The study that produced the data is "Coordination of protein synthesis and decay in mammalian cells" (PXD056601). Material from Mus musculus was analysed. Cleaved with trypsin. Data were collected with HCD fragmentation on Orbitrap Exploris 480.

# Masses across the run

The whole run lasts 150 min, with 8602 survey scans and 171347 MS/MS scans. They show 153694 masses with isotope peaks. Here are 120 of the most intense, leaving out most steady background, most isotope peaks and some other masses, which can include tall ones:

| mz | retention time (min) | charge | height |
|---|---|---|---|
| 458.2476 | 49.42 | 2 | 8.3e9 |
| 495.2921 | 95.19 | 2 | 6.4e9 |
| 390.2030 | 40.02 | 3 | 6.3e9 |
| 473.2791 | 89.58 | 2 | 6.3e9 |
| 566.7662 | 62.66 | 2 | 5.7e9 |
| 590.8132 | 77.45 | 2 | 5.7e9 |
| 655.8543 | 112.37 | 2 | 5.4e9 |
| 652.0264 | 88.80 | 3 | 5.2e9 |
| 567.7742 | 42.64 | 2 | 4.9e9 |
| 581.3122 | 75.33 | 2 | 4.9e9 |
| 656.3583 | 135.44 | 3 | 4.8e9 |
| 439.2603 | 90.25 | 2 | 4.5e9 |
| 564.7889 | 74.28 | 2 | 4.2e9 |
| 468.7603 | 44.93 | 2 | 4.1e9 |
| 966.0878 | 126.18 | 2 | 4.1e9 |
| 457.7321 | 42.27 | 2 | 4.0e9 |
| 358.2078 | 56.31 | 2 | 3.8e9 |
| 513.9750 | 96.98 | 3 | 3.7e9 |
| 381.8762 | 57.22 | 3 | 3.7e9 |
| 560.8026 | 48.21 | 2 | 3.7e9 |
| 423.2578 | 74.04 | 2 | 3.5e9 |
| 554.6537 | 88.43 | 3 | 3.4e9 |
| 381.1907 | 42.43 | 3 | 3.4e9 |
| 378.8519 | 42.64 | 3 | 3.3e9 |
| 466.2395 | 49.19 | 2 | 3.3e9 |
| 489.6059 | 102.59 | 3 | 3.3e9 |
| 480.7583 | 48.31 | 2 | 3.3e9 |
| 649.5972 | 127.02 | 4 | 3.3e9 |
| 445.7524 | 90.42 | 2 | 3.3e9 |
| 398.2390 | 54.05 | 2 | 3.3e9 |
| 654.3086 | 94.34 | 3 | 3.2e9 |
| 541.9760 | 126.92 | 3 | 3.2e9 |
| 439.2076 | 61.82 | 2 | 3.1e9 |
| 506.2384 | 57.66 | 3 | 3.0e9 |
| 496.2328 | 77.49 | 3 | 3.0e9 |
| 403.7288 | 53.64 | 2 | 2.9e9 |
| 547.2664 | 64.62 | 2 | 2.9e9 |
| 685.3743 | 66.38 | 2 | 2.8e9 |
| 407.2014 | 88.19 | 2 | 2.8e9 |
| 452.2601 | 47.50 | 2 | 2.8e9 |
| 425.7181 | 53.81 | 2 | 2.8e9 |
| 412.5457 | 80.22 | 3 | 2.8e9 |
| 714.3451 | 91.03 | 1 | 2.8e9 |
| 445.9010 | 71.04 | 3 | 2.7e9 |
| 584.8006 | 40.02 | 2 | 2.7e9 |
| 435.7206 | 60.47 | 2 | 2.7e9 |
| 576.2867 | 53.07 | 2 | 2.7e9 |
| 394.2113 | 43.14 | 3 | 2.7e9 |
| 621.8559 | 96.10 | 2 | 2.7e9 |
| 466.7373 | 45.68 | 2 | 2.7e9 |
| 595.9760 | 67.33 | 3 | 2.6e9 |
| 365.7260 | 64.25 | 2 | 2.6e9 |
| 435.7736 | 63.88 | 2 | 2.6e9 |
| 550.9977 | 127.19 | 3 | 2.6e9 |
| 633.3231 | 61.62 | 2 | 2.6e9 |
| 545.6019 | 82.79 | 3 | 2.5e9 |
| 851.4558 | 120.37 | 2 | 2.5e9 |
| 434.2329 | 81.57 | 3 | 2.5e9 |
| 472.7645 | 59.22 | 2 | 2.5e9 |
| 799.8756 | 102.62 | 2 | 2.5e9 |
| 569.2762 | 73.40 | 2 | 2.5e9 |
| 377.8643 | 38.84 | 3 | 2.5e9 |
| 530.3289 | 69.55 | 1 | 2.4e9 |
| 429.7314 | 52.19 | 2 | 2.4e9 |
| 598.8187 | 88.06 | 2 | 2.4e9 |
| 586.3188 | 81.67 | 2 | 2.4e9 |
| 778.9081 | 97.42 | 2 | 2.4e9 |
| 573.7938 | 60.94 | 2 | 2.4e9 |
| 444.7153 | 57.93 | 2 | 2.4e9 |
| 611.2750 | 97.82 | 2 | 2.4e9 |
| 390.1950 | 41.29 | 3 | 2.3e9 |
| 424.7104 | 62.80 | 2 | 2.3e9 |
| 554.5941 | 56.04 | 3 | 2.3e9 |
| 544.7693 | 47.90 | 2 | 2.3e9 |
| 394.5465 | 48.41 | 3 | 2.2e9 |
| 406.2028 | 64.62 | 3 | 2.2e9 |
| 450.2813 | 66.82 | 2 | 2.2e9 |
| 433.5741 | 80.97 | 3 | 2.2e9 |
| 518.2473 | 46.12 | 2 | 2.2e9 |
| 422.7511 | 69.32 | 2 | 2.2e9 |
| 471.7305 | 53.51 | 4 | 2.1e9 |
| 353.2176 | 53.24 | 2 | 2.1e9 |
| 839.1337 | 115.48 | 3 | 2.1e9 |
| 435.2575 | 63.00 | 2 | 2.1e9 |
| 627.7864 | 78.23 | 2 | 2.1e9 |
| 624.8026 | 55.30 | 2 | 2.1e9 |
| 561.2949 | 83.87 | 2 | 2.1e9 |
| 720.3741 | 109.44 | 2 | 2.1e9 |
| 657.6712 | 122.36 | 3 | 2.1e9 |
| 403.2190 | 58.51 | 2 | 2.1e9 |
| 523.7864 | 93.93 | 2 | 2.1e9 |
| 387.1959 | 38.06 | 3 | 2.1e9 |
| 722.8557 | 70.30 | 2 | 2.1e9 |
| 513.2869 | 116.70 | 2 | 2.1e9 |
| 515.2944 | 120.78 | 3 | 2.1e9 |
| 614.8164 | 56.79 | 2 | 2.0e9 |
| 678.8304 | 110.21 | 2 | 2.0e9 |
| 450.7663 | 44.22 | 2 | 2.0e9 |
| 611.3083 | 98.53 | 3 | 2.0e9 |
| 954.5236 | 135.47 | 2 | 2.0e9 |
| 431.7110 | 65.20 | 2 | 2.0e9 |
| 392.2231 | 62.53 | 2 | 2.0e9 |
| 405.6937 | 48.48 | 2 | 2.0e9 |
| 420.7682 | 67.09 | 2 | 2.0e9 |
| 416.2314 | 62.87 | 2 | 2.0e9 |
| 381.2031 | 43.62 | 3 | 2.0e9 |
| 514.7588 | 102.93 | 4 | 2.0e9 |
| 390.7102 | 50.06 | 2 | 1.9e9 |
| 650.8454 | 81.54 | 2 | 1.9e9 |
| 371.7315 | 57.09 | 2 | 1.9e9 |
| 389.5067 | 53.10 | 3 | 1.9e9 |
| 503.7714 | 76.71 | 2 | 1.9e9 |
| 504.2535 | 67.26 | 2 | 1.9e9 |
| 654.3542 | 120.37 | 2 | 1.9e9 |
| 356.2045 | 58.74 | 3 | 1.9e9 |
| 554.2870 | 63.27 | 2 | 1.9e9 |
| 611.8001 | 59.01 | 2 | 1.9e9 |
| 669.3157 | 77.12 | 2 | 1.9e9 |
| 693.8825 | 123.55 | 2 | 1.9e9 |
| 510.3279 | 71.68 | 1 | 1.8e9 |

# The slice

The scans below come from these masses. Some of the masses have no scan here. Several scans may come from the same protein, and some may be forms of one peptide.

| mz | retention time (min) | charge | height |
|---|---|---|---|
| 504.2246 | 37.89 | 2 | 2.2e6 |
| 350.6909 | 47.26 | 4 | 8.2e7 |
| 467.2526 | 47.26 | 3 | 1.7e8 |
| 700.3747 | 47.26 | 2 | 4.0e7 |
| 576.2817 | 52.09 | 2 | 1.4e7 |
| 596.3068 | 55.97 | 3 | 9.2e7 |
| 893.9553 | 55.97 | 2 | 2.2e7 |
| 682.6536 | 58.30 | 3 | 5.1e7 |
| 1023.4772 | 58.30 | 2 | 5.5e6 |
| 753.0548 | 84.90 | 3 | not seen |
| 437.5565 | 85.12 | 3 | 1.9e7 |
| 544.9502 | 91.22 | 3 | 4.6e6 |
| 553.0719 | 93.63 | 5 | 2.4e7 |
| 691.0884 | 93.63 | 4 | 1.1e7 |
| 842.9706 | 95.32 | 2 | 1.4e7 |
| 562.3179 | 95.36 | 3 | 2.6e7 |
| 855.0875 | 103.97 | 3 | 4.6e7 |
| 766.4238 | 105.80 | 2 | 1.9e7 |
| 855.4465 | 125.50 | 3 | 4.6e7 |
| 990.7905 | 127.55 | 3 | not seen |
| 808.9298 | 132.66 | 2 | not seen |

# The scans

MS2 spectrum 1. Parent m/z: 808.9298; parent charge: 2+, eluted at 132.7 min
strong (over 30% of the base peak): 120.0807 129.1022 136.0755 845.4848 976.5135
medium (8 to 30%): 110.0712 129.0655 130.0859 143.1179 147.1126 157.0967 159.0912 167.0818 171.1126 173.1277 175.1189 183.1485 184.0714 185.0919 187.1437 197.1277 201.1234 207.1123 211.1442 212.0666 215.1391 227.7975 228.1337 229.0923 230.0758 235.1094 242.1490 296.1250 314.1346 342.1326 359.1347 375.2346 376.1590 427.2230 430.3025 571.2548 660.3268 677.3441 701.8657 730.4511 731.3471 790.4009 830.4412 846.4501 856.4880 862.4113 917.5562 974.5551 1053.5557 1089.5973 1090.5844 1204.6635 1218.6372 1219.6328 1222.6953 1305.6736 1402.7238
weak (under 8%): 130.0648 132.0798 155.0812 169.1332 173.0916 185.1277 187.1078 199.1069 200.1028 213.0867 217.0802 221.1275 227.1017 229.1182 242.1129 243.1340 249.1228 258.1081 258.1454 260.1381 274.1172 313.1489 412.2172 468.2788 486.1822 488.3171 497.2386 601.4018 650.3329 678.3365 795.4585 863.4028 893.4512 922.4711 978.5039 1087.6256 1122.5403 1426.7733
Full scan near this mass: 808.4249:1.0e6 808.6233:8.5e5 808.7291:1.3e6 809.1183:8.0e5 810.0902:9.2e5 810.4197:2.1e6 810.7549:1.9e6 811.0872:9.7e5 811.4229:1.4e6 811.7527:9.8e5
Rank 1: ITPSELMDEIISIR
ID confidence: almost certain
Competing matches: none close
Assignments: 976.5135 y8 | 175.1189 y1 | 1089.5973 y9 | 1402.7238 y12 | 1305.6736 y11 | 314.1346 int(PSE) | 187.1437 a2 | 1219.6328 y10 iso1 | 1218.6372 y10 | 730.4511 y6 | 215.1391 b2 | 197.1277 b2-H2O | 296.1250 int(PSE-H2O) | 701.8657 y12 2+ | 375.2346 y3 | 601.4018 y5 | 488.3171 y4

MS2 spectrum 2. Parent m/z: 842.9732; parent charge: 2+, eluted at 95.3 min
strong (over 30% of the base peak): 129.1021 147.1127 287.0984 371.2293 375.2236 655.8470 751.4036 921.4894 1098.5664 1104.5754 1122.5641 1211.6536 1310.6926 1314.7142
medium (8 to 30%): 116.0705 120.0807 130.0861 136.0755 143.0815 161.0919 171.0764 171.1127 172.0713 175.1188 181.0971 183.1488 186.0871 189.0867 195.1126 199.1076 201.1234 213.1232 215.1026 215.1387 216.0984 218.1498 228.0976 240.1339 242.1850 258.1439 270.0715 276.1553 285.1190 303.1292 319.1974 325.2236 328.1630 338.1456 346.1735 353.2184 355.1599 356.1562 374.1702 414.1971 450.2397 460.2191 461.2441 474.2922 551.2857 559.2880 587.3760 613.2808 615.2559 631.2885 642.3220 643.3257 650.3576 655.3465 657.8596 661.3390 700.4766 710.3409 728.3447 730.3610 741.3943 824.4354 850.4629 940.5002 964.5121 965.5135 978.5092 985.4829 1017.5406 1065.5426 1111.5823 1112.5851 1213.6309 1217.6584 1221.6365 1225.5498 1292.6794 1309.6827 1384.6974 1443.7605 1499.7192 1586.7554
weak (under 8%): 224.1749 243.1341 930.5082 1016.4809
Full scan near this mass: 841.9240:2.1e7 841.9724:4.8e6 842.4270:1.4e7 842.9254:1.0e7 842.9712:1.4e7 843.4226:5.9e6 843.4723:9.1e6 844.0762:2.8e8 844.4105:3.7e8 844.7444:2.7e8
Rank 1: KLEPISSDDLLVVEK
ID confidence: almost certain
Competing matches: none close
Assignments: 129.1021 y1-H2O | 1314.7142 y12 | 371.2293 b3 | 147.1127 y1 | 1104.5754 y10 | 1211.6536 b11 | 375.2236 y3 | 1098.5664 b10 | 353.2184 b3-H2O | 258.1439 y2-H2O | 276.1553 y2 | 474.2922 y4 | 985.4829 b9 | 130.0861 y1-NH3 | 1017.5406 y9 | 242.1850 b2 | 1443.7605 y13 | 587.3760 y5 | 657.8596 y12 2+ | 1217.6584 y11 | 224.1749 b2-H2O | 930.5082 y8
Likely interfering peptide: STGGAPTFNVTVTMTAK [z=2] - 189.0867 b2 | 218.1498 y2 | 303.1292 b4 | 319.1974 y3 | 450.2397 y4 | 551.2857 y5 | 650.3576 y6 | 751.4036 y7 | 964.5121 y9 | 1111.5823 y10 | 1309.6827 y12

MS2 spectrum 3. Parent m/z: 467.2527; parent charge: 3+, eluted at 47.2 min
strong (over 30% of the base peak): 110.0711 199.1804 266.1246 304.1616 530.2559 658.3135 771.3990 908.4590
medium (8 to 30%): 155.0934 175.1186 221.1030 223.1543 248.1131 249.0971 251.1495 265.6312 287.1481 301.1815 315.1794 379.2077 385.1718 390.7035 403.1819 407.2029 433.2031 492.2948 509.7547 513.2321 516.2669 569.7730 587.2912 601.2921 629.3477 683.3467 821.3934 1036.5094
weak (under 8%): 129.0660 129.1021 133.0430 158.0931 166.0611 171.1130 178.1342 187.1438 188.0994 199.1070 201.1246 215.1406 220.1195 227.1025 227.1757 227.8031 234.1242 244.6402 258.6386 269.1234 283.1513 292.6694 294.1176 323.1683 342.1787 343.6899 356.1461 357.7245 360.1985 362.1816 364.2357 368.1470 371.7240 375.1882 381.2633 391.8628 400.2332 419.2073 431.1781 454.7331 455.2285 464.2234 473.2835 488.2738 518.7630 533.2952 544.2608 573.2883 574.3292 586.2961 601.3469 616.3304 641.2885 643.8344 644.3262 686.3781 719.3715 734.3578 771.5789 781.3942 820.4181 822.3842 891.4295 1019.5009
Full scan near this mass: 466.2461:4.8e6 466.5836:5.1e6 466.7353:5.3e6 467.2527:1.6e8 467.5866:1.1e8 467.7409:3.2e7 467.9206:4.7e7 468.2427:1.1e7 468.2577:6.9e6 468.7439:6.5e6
Rank 1: ILHQHLGAPEER
ID confidence: almost certain
Competing matches: none close
Assignments: 658.3135 y6 | 530.2559 y4 | 110.0711 imm. H | 771.3990 y7 | 908.4590 y8 | 304.1616 y2 | 266.1246 int(HQ) | 199.1804 a2 | 175.1186 y1 | 379.2077 int(LHQ) | 265.6312 y4 2+ | 251.1495 int(LH) | 629.3477 b5 | 587.2912 y10 2+ | 513.2321 y4-NH3 | 315.1794 b5 2+ | 509.7547 y9-H2O 2+ | 1036.5094 y9 | 433.2031 y3 | 601.2921 y5 | 516.2669 int(LHQH) | 403.1819 int(HQH) | 223.1543 int(LH-CO) | 492.2948 b4 | 227.1025 int(PE) | 454.7331 y8 2+ | 364.2357 b3 | 227.1757 b2 | 643.8344 y11 2+ | 391.8628 y10 3+ | 400.2332 b7 2+ | 1019.5009 y9-NH3 | 171.1130 int(LG) | 158.0931 y1-NH3 | 356.1461 int(PEE) | 891.4295 y8-NH3 | 129.0660 int(GA) | 199.1070 int(PE-CO) | 371.7240 b6 2+ | 518.7630 y9 2+ | 641.2885 y6-NH3
Likely interfering peptide: ISC[Carbamidomethyl]TIANR [z=2] - 201.1246 b2 | 360.1985 y3 | 473.2835 y4 | 574.3292 y5 | 734.3578 y6 | 821.3934 y7

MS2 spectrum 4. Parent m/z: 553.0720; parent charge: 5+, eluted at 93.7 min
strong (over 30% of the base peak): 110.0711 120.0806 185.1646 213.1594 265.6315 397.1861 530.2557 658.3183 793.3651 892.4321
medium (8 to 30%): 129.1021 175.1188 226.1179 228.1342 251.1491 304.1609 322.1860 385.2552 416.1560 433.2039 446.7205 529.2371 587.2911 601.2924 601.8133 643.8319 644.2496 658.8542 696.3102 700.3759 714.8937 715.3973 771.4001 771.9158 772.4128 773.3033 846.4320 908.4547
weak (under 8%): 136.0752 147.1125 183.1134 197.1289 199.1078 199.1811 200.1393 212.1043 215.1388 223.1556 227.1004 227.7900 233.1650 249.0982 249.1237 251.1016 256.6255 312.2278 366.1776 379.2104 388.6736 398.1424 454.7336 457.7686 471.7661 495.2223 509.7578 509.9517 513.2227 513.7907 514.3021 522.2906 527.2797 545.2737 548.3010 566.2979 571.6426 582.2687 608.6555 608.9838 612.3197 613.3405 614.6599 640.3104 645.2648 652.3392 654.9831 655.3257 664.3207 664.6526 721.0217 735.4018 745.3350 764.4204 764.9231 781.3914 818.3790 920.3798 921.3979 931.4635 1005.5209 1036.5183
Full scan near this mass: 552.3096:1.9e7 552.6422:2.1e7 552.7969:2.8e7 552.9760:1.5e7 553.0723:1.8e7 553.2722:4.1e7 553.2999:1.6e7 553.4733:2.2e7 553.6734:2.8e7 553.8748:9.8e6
Relative to scan 3, this peptide measures about 1361.59 Da heavier. Recurring here: that scan's y5, y6, y7, y8, y8 2+, y9, y10 2+ and y11 2+.
Rank 1: DYHLDEFEANKILHQHLGAPEER
ID confidence: almost certain
Competing matches: none close
Assignments: 120.0806 imm. F | 658.3183 y6 | 110.0711 imm. H | 530.2557 y4 | 265.6315 y4 2+ | 773.3033 b6 | 304.1609 y2 | 175.1188 y1 | 416.1560 b3 | 433.2039 y3 | 771.4001 y7 | 908.4547 y8 | 226.1179 int(GAP) | 601.2924 y5 | 700.3759 y12 2+ | 251.1491 int(HL) | 643.8319 y11 2+ | 587.2911 y10 2+ | 529.2371 b4 | 251.1016 a2 | 136.0752 imm. Y | 571.6426 y15 3+ | 920.3798 b7 | 664.6526 b16 3+ iso1 | 495.2223 int(HLDE) | 227.1004 int(PE) | 614.6599 y16 3+ | 454.7336 y8 2+ | 366.1776 int(HLD) | 509.7578 y9-H2O 2+ | 721.0217 b18 3+ | 764.9231 y13 2+ iso1 | 379.2104 int(LHQ) | 1036.5183 y9 | 664.3207 b16 3+ | 398.1424 b3-H2O | 764.4204 y13 2+ | 223.1556 int(HL-CO) | 513.2227 y4-NH3 | 199.1078 int(PE-CO) | 509.9517 y13 3+ | 256.6255 y4-H2O 2+ | 640.3104 y6-H2O
Likely interfering peptide: VIVPNMEFR [z=2] - 213.1594 b2 | 312.2278 b3 | 322.1860 y2 | 582.2687 y4 | 696.3102 y5 | 793.3651 y6 | 892.4321 y7 | 1005.5209 y8

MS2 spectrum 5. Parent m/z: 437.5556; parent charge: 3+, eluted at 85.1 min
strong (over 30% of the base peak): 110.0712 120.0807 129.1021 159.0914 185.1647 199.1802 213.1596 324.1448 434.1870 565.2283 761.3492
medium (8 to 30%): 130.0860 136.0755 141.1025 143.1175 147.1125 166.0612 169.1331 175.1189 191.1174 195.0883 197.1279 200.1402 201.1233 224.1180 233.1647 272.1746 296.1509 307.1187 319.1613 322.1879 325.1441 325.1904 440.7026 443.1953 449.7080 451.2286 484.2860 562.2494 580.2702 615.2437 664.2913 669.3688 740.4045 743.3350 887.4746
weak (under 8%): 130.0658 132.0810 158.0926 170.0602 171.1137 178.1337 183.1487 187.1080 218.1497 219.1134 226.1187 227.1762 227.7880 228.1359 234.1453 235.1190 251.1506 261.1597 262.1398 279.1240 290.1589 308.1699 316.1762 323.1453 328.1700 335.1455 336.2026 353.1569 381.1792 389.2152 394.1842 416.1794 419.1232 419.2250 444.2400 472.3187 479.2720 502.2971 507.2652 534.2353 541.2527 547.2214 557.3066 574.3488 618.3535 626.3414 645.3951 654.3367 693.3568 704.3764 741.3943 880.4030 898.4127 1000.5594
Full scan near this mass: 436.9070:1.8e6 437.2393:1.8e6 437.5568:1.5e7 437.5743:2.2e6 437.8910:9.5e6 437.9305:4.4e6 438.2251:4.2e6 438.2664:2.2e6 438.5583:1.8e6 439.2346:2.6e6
Rank 1: LLWHPVMN[Deamidated]GDK
ID confidence: almost certain
Competing matches: none close
Assignments: 761.3492 y7 | 110.0712 imm. H | 324.1448 int(WH) | 434.1870 y4 | 199.1802 a2 | 565.2283 y5 | 129.1021 y1-H2O | 159.0914 imm. W | 319.1613 y3 | 147.1125 y1 | 197.1279 int(PV) | 130.0860 y1-NH3 | 449.7080 y8 2+ | 169.1331 int(PV-CO) | 296.1509 int(WH-CO) | 743.3350 y7-H2O | 664.2913 y6 | 443.1953 int(PVMN[Deamidated]) | 440.7026 y8-H2O 2+ | 615.2437 int(PVMN[Deamidated]GD) | 419.1232 int(MN[Deamidated]GD) | 381.1792 y7 2+ | 235.1190 int(HP) | 547.2214 y5-H2O | 534.2353 y9-NH3 2+ | 880.4030 y8-H2O | 898.4127 y8 | 416.1794 y4-H2O | 227.1762 b2 | 262.1398 y2 | 328.1700 int(PVM)

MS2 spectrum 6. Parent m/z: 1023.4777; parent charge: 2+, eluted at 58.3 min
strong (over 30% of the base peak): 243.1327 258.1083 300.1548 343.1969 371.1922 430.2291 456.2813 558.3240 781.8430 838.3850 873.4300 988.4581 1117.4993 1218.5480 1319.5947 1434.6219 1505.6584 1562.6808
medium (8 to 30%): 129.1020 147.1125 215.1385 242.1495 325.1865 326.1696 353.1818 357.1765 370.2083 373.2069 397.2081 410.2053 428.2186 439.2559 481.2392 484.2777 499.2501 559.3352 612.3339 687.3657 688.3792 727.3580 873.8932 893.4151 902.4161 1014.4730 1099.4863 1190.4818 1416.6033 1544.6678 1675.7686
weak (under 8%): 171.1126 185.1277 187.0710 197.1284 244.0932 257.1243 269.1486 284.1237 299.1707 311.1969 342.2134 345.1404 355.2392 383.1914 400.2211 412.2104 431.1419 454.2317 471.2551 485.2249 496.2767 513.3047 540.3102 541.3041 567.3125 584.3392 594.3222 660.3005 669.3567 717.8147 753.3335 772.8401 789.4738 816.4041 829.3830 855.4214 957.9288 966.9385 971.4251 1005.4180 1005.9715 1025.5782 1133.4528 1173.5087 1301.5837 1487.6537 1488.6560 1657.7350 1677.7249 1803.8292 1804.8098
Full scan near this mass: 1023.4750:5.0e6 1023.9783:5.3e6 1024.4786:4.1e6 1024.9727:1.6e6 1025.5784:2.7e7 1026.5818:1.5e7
Rank 1: LEGALGADTTEDGEEKGPEK
ID confidence: almost certain
Competing matches: none close
Assignments: 1562.6808 y15 | 371.1922 b4 | 430.2291 y4 | 300.1548 b3 | 873.4300 y8 | 1434.6219 y13 | 343.1969 a4 | 1319.5947 y12 | 558.3240 y5 | 1218.5480 y11 | 243.1327 b2 | 988.4581 y9 | 258.1083 int(EGA) | 456.2813 a5 | 838.3850 y16 2+ | 1117.4993 y10 | 1505.6584 y14 | 781.8430 y15 2+ | 687.3657 y6 | 902.4161 y18 2+ | 215.1385 a2 | 242.1495 int(GAL) | 373.2069 y3 | 1675.7686 y16 | 1416.6033 y13-H2O | 353.1818 b4-H2O | 1544.6678 y15-H2O | 484.2777 b5 | 357.1765 int(LGAD) | 1014.4730 prec-H2O 2+ | 727.3580 b8 | 129.1020 y1-H2O | 893.4151 y18-H2O 2+ | 147.1125 y1 | 612.3339 b7 | 1099.4863 y10-H2O | 829.3830 y16-H2O 2+ | 299.1707 int(GALG) | 187.0710 int(EG) | 669.3567 y6-H2O | 717.8147 y13 2+ | 966.9385 y19 2+ | 753.3335 y14 2+ | 816.4041 y7 | 1301.5837 y12-H2O | 584.3392 a7 | 855.4214 y8-H2O | 284.1237 int(GPE) | 772.8401 y15-H2O 2+ | 594.3222 b7-H2O | 345.1404 int(GADT) | 1488.6560 y14-H2O iso1 | 660.3005 y12 2+ | 1487.6537 y14-H2O | 971.4251 y9-NH3 | 171.1126 int(LG) | 1803.8292 y18 | 431.1419 int(EDGE) | 185.1277 int(AL) | 244.0932 int(GAD) | 957.9288 y19-H2O 2+ | 540.3102 y5-H2O

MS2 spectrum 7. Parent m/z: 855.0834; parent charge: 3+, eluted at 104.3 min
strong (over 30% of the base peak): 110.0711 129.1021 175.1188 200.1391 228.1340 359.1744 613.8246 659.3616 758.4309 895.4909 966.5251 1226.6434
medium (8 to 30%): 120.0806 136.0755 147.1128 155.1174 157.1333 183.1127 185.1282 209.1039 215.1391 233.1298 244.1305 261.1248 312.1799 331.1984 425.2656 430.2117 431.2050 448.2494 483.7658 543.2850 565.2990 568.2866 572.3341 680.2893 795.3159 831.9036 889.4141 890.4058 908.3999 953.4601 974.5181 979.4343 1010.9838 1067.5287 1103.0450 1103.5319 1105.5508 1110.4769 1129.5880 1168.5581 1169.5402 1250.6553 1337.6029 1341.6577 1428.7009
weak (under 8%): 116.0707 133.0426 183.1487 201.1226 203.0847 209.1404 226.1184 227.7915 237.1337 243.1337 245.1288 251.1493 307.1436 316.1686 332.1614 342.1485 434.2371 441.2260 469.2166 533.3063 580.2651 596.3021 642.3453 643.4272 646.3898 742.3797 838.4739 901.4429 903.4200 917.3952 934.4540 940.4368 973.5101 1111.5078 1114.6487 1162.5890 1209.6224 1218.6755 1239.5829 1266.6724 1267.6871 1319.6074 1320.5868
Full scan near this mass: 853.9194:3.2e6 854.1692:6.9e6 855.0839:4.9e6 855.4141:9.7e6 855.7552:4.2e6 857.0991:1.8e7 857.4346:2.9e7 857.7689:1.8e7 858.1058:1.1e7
Rank 1: NLMALDKDSFSDPYAHVSFLHR
ID confidence: almost certain
Competing matches: none close
Assignments: 200.1391 a2 | 659.3616 y5 | 758.4309 y6 | 1226.6434 y10 | 613.8246 y10 2+ | 110.0711 imm. H | 228.1340 b2 | 895.4909 y7 | 175.1188 y1 | 966.5251 y8 | 359.1744 b3 | 448.2494 y7 2+ | 1337.6029 b12 | 120.0806 imm. F | 430.2117 b4 | 136.0755 imm. Y | 483.7658 y8 2+ | 185.1282 int(AL) | 233.1298 int(PY-CO) | 1129.5880 y9 | 1168.5581 y20 2+ | 1103.0450 y19 2+ | 312.1799 y2 | 261.1248 int(PY) | 953.4601 y16 2+ | 157.1333 int(AL-CO) | 1428.7009 y12 | 572.3341 y4 | 1010.9838 y17 2+ | 889.4141 y15 2+ | 565.2990 y9 2+ | 1067.5287 y18 2+ | 568.2866 int(PYAHV) | 244.1305 int(DK) | 425.2656 y3 | 209.1039 int(AH) | 1341.6577 y11 | 831.9036 y14 2+ | 203.0847 int(MA) | 901.4429 b8 | 469.2166 int(PYAH) | 332.1614 int(PYA) | 1320.5868 b12-NH3 | 237.1337 int(HV) | 316.1686 int(LMA) | 209.1404 int(HV-CO) | 342.1485 b3-NH3 | 251.1493 int(LH) | 1209.6224 y10-NH3

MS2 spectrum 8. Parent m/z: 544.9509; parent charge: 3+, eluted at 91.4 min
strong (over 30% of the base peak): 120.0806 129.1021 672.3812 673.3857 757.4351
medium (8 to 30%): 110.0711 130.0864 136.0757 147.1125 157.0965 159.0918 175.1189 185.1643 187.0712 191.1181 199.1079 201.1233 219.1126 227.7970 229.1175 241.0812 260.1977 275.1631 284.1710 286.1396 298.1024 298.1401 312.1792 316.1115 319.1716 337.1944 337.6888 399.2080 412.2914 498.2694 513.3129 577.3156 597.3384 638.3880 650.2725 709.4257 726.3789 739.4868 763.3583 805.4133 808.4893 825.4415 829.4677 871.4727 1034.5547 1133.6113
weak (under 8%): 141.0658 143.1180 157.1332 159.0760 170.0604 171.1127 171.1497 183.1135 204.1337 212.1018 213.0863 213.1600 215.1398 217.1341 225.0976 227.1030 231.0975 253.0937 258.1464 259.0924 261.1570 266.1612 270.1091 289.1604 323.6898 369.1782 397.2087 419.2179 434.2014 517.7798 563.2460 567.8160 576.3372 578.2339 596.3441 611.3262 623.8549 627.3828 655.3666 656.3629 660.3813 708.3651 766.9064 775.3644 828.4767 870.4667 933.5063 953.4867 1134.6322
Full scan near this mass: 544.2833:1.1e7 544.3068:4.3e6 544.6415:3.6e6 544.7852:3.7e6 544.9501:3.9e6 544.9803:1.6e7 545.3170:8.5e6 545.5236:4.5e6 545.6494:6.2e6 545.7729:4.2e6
Rank 1: FKGFPPPVLSEDGSR
ID confidence: highly likely
Competing matches: none close
Assignments: 120.0806 imm. F | 175.1189 y1 | 650.2725 y6 | 763.3583 y7 | 319.1716 y3 | 337.6888 b6 2+ | 577.3156 b5 | 656.3629 b6-H2O | 289.1604 b5 2+ | 563.2460 y5 | 434.2014 y4

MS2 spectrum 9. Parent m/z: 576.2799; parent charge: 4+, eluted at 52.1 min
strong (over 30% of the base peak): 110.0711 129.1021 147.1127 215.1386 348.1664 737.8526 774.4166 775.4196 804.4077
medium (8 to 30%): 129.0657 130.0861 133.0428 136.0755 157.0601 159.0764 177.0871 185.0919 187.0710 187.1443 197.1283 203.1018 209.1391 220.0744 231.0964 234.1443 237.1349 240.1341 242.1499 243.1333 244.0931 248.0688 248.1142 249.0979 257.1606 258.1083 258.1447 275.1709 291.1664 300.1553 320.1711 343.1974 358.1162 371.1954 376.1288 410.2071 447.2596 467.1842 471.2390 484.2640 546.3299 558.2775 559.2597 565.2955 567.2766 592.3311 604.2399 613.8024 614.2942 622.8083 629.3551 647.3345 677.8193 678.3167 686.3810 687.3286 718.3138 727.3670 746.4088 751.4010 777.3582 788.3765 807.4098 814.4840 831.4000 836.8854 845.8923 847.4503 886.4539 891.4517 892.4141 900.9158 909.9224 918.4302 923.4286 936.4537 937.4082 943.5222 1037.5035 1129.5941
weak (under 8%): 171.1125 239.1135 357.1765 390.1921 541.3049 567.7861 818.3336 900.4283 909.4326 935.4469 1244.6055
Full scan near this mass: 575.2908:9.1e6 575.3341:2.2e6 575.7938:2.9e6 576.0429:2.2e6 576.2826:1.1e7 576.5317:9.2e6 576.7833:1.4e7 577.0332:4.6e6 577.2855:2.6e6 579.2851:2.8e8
Compared with scan 6, the neutral mass is about 256.15 Da heavier. Recurring here: that scan's b2, b3, b4, b8 and y1. Shifted by that mass: scan 6's y3 to 629.3551 (y5 here), y4 to 686.3810 (y6 here), y5 to 814.4840 (y7 here), y6 to 943.5222 (y8 here), y8 to 1129.5941 (y10 here).
Rank 1: LEGALGADTTEDGEEKGPEKQK
ID confidence: almost certain
Competing matches: none close
Assignments: 129.1021 y1-H2O | 215.1386 a2 | 147.1127 y1 | 737.8526 y13 2+ | 686.3810 y6 | 678.3167 y12-H2O 2+ | 622.8083 y11 2+ | 687.3286 y12 2+ | 243.1333 b2 | 788.3765 y14 2+ | 130.0861 y1-NH3 | 565.2955 y10 2+ | 909.9224 y17 2+ | 258.1447 y2-NH3 | 900.9158 y17-H2O 2+ | 845.8923 y15 2+ | 300.1553 b3 | 629.3551 y5 | 371.1954 b4 | 814.4840 y7 | 836.8854 y15-H2O 2+ | 943.5222 y8 | 1129.5941 y10 | 727.3670 b8 | 258.1083 int(EGA) | 242.1499 int(GAL) | 275.1709 y2 | 257.1606 y2-H2O | 613.8024 y11-H2O 2+ | 244.0931 int(GAD) | 343.1974 a4 | 614.2942 y11-NH3 2+ | 1244.6055 y11 | 357.1765 int(LGAD) | 541.3049 b6

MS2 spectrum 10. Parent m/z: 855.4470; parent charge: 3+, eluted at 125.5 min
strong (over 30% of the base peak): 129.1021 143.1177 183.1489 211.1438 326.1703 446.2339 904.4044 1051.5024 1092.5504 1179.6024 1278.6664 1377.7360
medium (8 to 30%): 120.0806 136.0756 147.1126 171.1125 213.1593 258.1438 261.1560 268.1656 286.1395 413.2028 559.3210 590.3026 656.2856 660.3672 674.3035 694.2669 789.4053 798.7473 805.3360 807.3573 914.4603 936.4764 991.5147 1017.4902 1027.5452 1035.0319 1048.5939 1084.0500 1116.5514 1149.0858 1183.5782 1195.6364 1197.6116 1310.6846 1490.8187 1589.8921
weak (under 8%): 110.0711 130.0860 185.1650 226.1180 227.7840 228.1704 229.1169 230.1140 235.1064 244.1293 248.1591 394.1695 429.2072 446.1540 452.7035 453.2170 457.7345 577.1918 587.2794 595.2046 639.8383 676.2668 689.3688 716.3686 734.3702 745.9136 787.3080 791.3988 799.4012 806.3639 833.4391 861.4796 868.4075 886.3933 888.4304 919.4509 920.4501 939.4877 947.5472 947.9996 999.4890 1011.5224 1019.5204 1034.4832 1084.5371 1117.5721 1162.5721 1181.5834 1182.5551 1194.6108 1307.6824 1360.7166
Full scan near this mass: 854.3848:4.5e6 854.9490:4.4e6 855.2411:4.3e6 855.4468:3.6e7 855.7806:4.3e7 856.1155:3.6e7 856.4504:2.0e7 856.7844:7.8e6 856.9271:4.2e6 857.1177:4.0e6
Rank 1: GIPLDSSSSMVIVVKDFETIGQNK
ID confidence: almost certain
Competing matches: none close
Assignments: 183.1489 int(IP-CO) | 143.1177 a2 | 1092.5504 y20 2+ | 1051.5024 y9 | 1278.6664 y11 | 326.1703 int(PLD) | 1179.6024 y10 | 129.1021 y1-H2O | 446.2339 y4 | 1377.7360 y12 | 211.1438 int(IP) | 1490.8187 y13 | 1149.0858 y21 2+ | 660.3672 y6 | 261.1560 y2 | 120.0806 imm. F | 936.4764 y8 | 1035.0319 y19 2+ | 590.3026 y10 2+ | 798.7473 y22 3+ | 789.4053 y7 | 413.2028 int(PLDS) | 559.3210 y5 | 1197.6116 y22 2+ | 147.1126 y1 | 991.5147 y18 2+ | 1589.8921 y14 | 171.1125 b2 | 268.1656 b3 | 213.1593 int(VI) | 947.9996 y17 2+ | 745.9136 y13 2+ | 689.3688 y12 2+ | 639.8383 y11 2+ | 229.1169 int(LD) | 228.1704 int(VK) | 429.2072 y4-NH3 | 244.1293 y2-NH3 | 1034.4832 y9-NH3 | 1162.5721 y10-NH3 | 185.1650 int(VI-CO) | 920.4501 y8-NH3 iso1 | 130.0860 y1-NH3 | 919.4509 y8-NH3 | 1360.7166 y12-NH3 | 939.4877 y17-NH3 2+
Likely interfering peptide: TGVVKEGDQIVGATIYFDNLQSGEVTQLLNTMGHHTVGLK [z=5] - 258.1438 b3 | 914.4603 b9 | 1027.5452 b10 | 1194.6108 y11 | 1307.6824 y12

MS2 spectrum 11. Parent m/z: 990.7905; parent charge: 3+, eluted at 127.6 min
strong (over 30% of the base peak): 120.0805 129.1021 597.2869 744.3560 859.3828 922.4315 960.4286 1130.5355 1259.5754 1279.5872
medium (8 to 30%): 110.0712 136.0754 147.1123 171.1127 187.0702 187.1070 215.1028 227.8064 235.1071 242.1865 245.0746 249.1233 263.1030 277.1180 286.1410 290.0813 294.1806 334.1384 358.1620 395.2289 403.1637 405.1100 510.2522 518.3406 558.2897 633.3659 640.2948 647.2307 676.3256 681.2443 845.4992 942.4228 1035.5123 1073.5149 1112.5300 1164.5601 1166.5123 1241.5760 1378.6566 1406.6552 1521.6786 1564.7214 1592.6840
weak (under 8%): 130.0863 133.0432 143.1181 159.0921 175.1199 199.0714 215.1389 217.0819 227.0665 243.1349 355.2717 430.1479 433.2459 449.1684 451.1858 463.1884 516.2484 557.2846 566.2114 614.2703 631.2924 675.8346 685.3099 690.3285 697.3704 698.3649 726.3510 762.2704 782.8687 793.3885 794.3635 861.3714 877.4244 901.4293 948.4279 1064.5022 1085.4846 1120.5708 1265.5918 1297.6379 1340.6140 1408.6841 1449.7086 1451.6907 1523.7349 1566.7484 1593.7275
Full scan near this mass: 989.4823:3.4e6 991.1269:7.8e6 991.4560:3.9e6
Rank 1: LKIYDC[Carbamidomethyl]ELEDVADFEGLTDFSDTFK
ID confidence: almost certain
Competing matches: none close
Assignments: 1130.5355 y10 | 120.0805 imm. F | 960.4286 y8 | 1279.5872 b10 | 129.1021 y1-H2O | 744.3560 y6 | 859.3828 y7 | 597.2869 y5 | 922.4315 b7 | 1259.5754 y11 | 277.1180 int(FE) | 235.1071 int(FS) | 1035.5123 b8 | 395.2289 y3 | 640.2948 b10 2+ | 1164.5601 b9 | 510.2522 y4 | 1073.5149 y9 | 334.1384 int(ADF) | 242.1865 b2 | 147.1123 y1 | 1564.7214 b13 | 136.0754 imm. Y | 294.1806 y2 | 263.1030 int(DF) | 249.1233 int(TF) | 633.3659 b5 | 187.1070 int(DV-CO) | 1241.5760 y11-H2O | 1406.6552 y12 | 1378.6566 b11 | 245.0746 int(ED) | 1521.6786 y13 | 1112.5300 y10-H2O | 286.1410 int(DVA) | 215.1028 int(DV) | 403.1637 int(C[Carbamidomethyl]EL) | 405.1100 int(DC[Carbamidomethyl]E) | 518.3406 b4 | 187.0702 int(AD) | 942.4228 y8-H2O | 358.1620 int(LED) | 171.1127 int(VA) | 290.0813 int(C[Carbamidomethyl]E) | 143.1181 int(VA-CO) | 355.2717 b3 | 793.3885 b6 | 1449.7086 b12 | 133.0432 imm. C(cam) | 243.1349 int(EL) | 199.0714 int(TD-H2O) | 215.1389 int(LT) | 631.2924 b10-H2O 2+ | 217.0819 int(TD) | 449.1684 int(DFEG) | 130.0863 y1-NH3 | 726.3510 y6-H2O | 451.1858 int(TDFS) | 782.8687 b13 2+ | 227.0665 int(ED-H2O)

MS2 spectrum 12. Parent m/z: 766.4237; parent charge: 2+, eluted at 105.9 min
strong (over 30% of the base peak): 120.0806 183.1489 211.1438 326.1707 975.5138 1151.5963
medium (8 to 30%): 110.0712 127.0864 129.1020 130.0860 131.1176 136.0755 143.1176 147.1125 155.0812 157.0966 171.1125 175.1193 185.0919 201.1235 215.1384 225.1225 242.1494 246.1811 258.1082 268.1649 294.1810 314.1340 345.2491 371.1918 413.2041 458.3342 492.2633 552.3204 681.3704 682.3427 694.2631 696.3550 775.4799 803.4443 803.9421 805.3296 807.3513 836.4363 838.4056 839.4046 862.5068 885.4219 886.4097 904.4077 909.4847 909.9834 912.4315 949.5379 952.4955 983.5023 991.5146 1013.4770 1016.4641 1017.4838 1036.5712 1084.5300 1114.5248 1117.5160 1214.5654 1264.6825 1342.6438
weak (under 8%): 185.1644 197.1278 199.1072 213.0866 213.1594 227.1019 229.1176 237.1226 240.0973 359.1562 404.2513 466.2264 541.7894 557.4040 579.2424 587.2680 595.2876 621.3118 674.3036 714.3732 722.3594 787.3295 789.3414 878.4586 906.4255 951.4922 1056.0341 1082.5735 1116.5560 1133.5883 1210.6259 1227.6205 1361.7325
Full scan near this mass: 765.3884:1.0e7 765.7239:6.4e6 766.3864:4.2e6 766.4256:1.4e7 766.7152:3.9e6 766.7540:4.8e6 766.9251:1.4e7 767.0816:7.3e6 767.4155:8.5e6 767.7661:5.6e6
Compared with scan 10, the neutral mass is about 1032.49 Da lighter. Recurring here: scan 10's b2, b3 and y1. Shifted by that mass, divided by the ion's charge: scan 10's y11 to 246.1811 (y2 here), y12 to 345.2491 (y3 here), y13 to 458.3342 (y4 here), y14 to 557.4040 (y5 here), y22 2+ to 681.3704 (y13 2+ here).
Rank 1: GIPLDSSSSMVIVVK
ID confidence: almost certain
Competing matches: none close
Assignments: 1151.5963 y11 | 326.1707 int(PLD) | 129.1020 y1-H2O | 143.1176 a2 | 147.1125 y1 | 1036.5712 y10 | 1264.6825 y12 | 681.3704 y13 2+ | 246.1811 y2 | 949.5379 y9 | 345.2491 y3 | 458.3342 y4 | 862.5068 y8 | 130.0860 y1-NH3 | 268.1649 b3 | 413.2041 int(PLDS) | 171.1125 b2 | 775.4799 y7 | 1361.7325 y13 | 587.2680 int(PLDSSS) | 1133.5883 y11-H2O | 557.4040 y5

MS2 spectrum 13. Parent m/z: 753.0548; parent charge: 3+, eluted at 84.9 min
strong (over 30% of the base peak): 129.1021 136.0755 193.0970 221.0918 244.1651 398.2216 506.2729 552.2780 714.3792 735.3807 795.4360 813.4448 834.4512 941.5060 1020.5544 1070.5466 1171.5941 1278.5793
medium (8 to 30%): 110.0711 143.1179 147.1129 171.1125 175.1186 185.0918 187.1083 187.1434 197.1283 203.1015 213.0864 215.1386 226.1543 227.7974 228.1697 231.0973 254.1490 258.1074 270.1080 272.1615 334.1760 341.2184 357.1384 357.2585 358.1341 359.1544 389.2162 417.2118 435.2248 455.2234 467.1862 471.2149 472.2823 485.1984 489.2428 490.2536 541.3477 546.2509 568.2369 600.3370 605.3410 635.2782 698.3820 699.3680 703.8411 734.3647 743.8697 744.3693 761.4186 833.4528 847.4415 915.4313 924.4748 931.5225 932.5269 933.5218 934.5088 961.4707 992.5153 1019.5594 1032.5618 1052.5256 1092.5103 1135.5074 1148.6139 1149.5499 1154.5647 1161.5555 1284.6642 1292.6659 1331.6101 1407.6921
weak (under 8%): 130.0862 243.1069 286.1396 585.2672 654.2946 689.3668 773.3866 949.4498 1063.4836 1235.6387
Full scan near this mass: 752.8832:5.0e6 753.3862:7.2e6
Rank 1: AVDEKGWEYGITIPPDNKPK
ID confidence: highly likely
Competing matches: none close
Assignments: 244.1651 y2 | 795.4360 y7 | 129.1021 y1-H2O | 136.0755 imm. Y | 398.2216 y7 2+ | 143.1179 a2 | 147.1129 y1 | 698.3820 y6 | 1135.5074 b10 | 226.1543 y2-H2O | 171.1125 b2 | 389.2162 y7-H2O 2+ | 286.1396 b3 | 130.0862 y1-NH3
Likely interfering peptide: GYLTEQVNQDLPK [z=2] - 221.0918 b2 | 334.1760 b3 | 435.2248 b4 | 600.3370 y5 | 714.3792 y6 | 813.4448 y7 | 941.5060 y8 | 1070.5466 y9 | 1171.5941 y10

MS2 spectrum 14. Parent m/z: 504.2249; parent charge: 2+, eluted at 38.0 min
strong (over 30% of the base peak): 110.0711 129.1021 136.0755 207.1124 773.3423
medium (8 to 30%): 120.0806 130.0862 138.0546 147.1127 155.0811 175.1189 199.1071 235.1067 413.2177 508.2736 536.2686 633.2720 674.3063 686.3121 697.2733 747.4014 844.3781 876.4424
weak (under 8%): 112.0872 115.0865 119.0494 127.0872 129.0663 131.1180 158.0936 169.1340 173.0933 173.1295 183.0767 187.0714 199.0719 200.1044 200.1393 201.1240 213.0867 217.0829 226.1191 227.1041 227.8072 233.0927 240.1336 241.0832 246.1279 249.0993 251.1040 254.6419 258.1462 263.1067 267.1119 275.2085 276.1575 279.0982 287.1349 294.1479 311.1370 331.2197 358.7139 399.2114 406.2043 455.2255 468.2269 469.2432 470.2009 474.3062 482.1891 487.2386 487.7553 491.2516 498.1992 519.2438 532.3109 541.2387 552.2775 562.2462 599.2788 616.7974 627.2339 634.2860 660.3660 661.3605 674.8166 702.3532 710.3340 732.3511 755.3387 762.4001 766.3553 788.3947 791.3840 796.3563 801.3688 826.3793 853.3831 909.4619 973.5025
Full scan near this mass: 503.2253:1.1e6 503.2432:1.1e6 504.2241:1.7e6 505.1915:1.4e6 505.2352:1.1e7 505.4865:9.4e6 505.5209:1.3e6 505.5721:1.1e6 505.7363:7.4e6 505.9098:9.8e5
Rank 1: YASSGEHEK
ID confidence: almost certain
Competing matches: none close
Assignments: 136.0755 imm. Y | 110.0711 imm. H | 129.1021 y1-H2O | 207.1124 a2 | 773.3423 y7 | 844.3781 y8 | 235.1067 b2 | 147.1127 y1 | 686.3121 y6 | 413.2177 y3 | 130.0862 y1-NH3 | 599.2788 y5 | 258.1462 y2-H2O | 755.3387 y7-H2O | 826.3793 y8-H2O | 294.1479 a3 | 276.1575 y2

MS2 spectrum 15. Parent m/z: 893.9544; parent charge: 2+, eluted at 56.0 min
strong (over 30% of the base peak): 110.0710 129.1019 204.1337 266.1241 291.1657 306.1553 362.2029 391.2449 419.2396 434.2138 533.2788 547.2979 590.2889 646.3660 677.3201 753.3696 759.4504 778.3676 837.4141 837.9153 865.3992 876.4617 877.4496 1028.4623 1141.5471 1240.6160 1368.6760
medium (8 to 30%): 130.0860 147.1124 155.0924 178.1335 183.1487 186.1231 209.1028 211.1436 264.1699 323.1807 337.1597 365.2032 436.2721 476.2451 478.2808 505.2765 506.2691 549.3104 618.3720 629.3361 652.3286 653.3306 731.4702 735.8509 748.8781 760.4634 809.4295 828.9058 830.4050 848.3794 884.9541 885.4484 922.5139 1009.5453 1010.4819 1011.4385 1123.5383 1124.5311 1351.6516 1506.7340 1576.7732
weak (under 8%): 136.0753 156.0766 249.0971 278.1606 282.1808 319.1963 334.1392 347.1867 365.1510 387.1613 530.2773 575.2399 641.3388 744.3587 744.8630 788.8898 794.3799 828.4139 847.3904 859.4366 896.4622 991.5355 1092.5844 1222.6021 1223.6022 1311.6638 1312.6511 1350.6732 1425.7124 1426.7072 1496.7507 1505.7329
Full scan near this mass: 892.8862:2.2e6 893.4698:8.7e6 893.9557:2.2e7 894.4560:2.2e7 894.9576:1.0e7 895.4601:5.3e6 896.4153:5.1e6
Rank 1: IPAHQVLYSTSGGNASGK
ID confidence: almost certain
Competing matches: none close
Assignments: 1141.5471 y12 | 646.3660 b6 | 1028.4623 y11 | 865.3992 y10 | 1240.6160 y13 | 110.0710 imm. H | 533.2788 int(PAHQV) | 291.1657 y3 | 547.2979 b5 | 837.9153 y17 2+ iso1 | 434.2138 int(PAHQ) | 837.4141 y17 2+ | 753.3696 y15 2+ | 419.2396 b4 | 204.1337 y2 | 391.2449 a4 | 759.4504 b7 | 677.3201 y8 | 1368.6760 y14 | 306.1553 int(PAH) | 590.2889 y7 | 266.1241 int(HQ) | 778.3676 y9 | 129.1019 y1-H2O | 362.2029 y4 | 922.5139 b8 | 618.3720 a6 | 147.1124 y1 | 1351.6516 y14-NH3 | 211.1436 b2 | 885.4484 prec-NH3 2+ | 183.1487 a2 | 186.1231 y2-H2O | 476.2451 y5 | 209.1028 int(AH) | 828.9058 y17-NH3 2+ | 1576.7732 y16 | 337.1597 int(AHQ) | 130.0860 y1-NH3 | 505.2765 b9 2+ | 884.9541 prec-H2O 2+ | 848.3794 y10-NH3 | 1123.5383 y12-H2O | 1009.5453 b9 | 629.3361 b6-NH3 | 1011.4385 y11-NH3 | 1506.7340 y15 iso1 | 264.1699 b3-H2O | 748.8781 b15 2+ | 1505.7329 y15 | 1223.6022 y13-H2O iso1 | 1350.6732 y14-H2O | 1311.6638 b13 | 1425.7124 b14 | 1426.7072 b14 iso1 | 744.8630 y15-NH3 2+ | 991.5355 b9-H2O | 282.1808 b3 | 136.0753 imm. Y | 847.3904 y10-H2O | 1496.7507 b15 | 1092.5844 b10-H2O | 744.3587 y15-H2O 2+ | 828.4139 y17-H2O 2+ | 788.8898 y16 2+ | 1222.6021 y13-H2O

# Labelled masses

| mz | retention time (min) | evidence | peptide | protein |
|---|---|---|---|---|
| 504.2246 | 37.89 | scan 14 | YASSGEHEK | Myof |
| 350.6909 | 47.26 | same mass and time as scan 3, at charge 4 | ILHQHLGAPEER | Myof |
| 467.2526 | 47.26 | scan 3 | ILHQHLGAPEER | Myof |
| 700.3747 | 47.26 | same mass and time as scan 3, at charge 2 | ILHQHLGAPEER | Myof |
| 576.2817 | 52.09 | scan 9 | LEGALGADTTEDGEEKGPEKQK | Myof |
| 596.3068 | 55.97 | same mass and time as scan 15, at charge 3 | IPAHQVLYSTSGGNASGK | Myof |
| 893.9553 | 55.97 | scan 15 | IPAHQVLYSTSGGNASGK | Myof |
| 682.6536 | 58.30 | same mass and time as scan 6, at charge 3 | LEGALGADTTEDGEEKGPEK | Myof |
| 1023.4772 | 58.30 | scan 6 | LEGALGADTTEDGEEKGPEK | Myof |
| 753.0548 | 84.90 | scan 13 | AVDEKGWEYGITIPPDNKPK | Myof |
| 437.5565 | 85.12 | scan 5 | LLWHPVMN[Deamidated]GDK | Myof |
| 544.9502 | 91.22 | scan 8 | FKGFPPPVLSEDGSR | Myof |
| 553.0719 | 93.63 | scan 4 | DYHLDEFEANKILHQHLGAPEER | Myof |
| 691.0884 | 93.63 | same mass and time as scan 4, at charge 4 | DYHLDEFEANKILHQHLGAPEER | Myof |
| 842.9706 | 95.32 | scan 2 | KLEPISSDDLLVVEK | Myof |
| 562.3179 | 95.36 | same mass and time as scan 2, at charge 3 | KLEPISSDDLLVVEK | Myof |
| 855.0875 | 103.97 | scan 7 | NLMALDKDSFSDPYAHVSFLHR | Myof |
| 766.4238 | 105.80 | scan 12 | GIPLDSSSSMVIVVK | a variant or close relative of Myof |
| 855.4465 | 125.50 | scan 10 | GIPLDSSSSMVIVVKDFETIGQNK | a variant or close relative of Myof |
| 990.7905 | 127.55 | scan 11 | LKIYDC[Carbamidomethyl]ELEDVADFEGLTDFSDTFK | Myof |
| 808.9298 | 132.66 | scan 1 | ITPSELMDEIISIR | Myof |

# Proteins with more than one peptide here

- Scans 1, 2, 3, 4, 5, 6, 7, 8, 9, 10, 11, 12, 13, 14 and 15: 15 peptides of Myoferlin (Myof, Q69ZN7) or of its close relatives.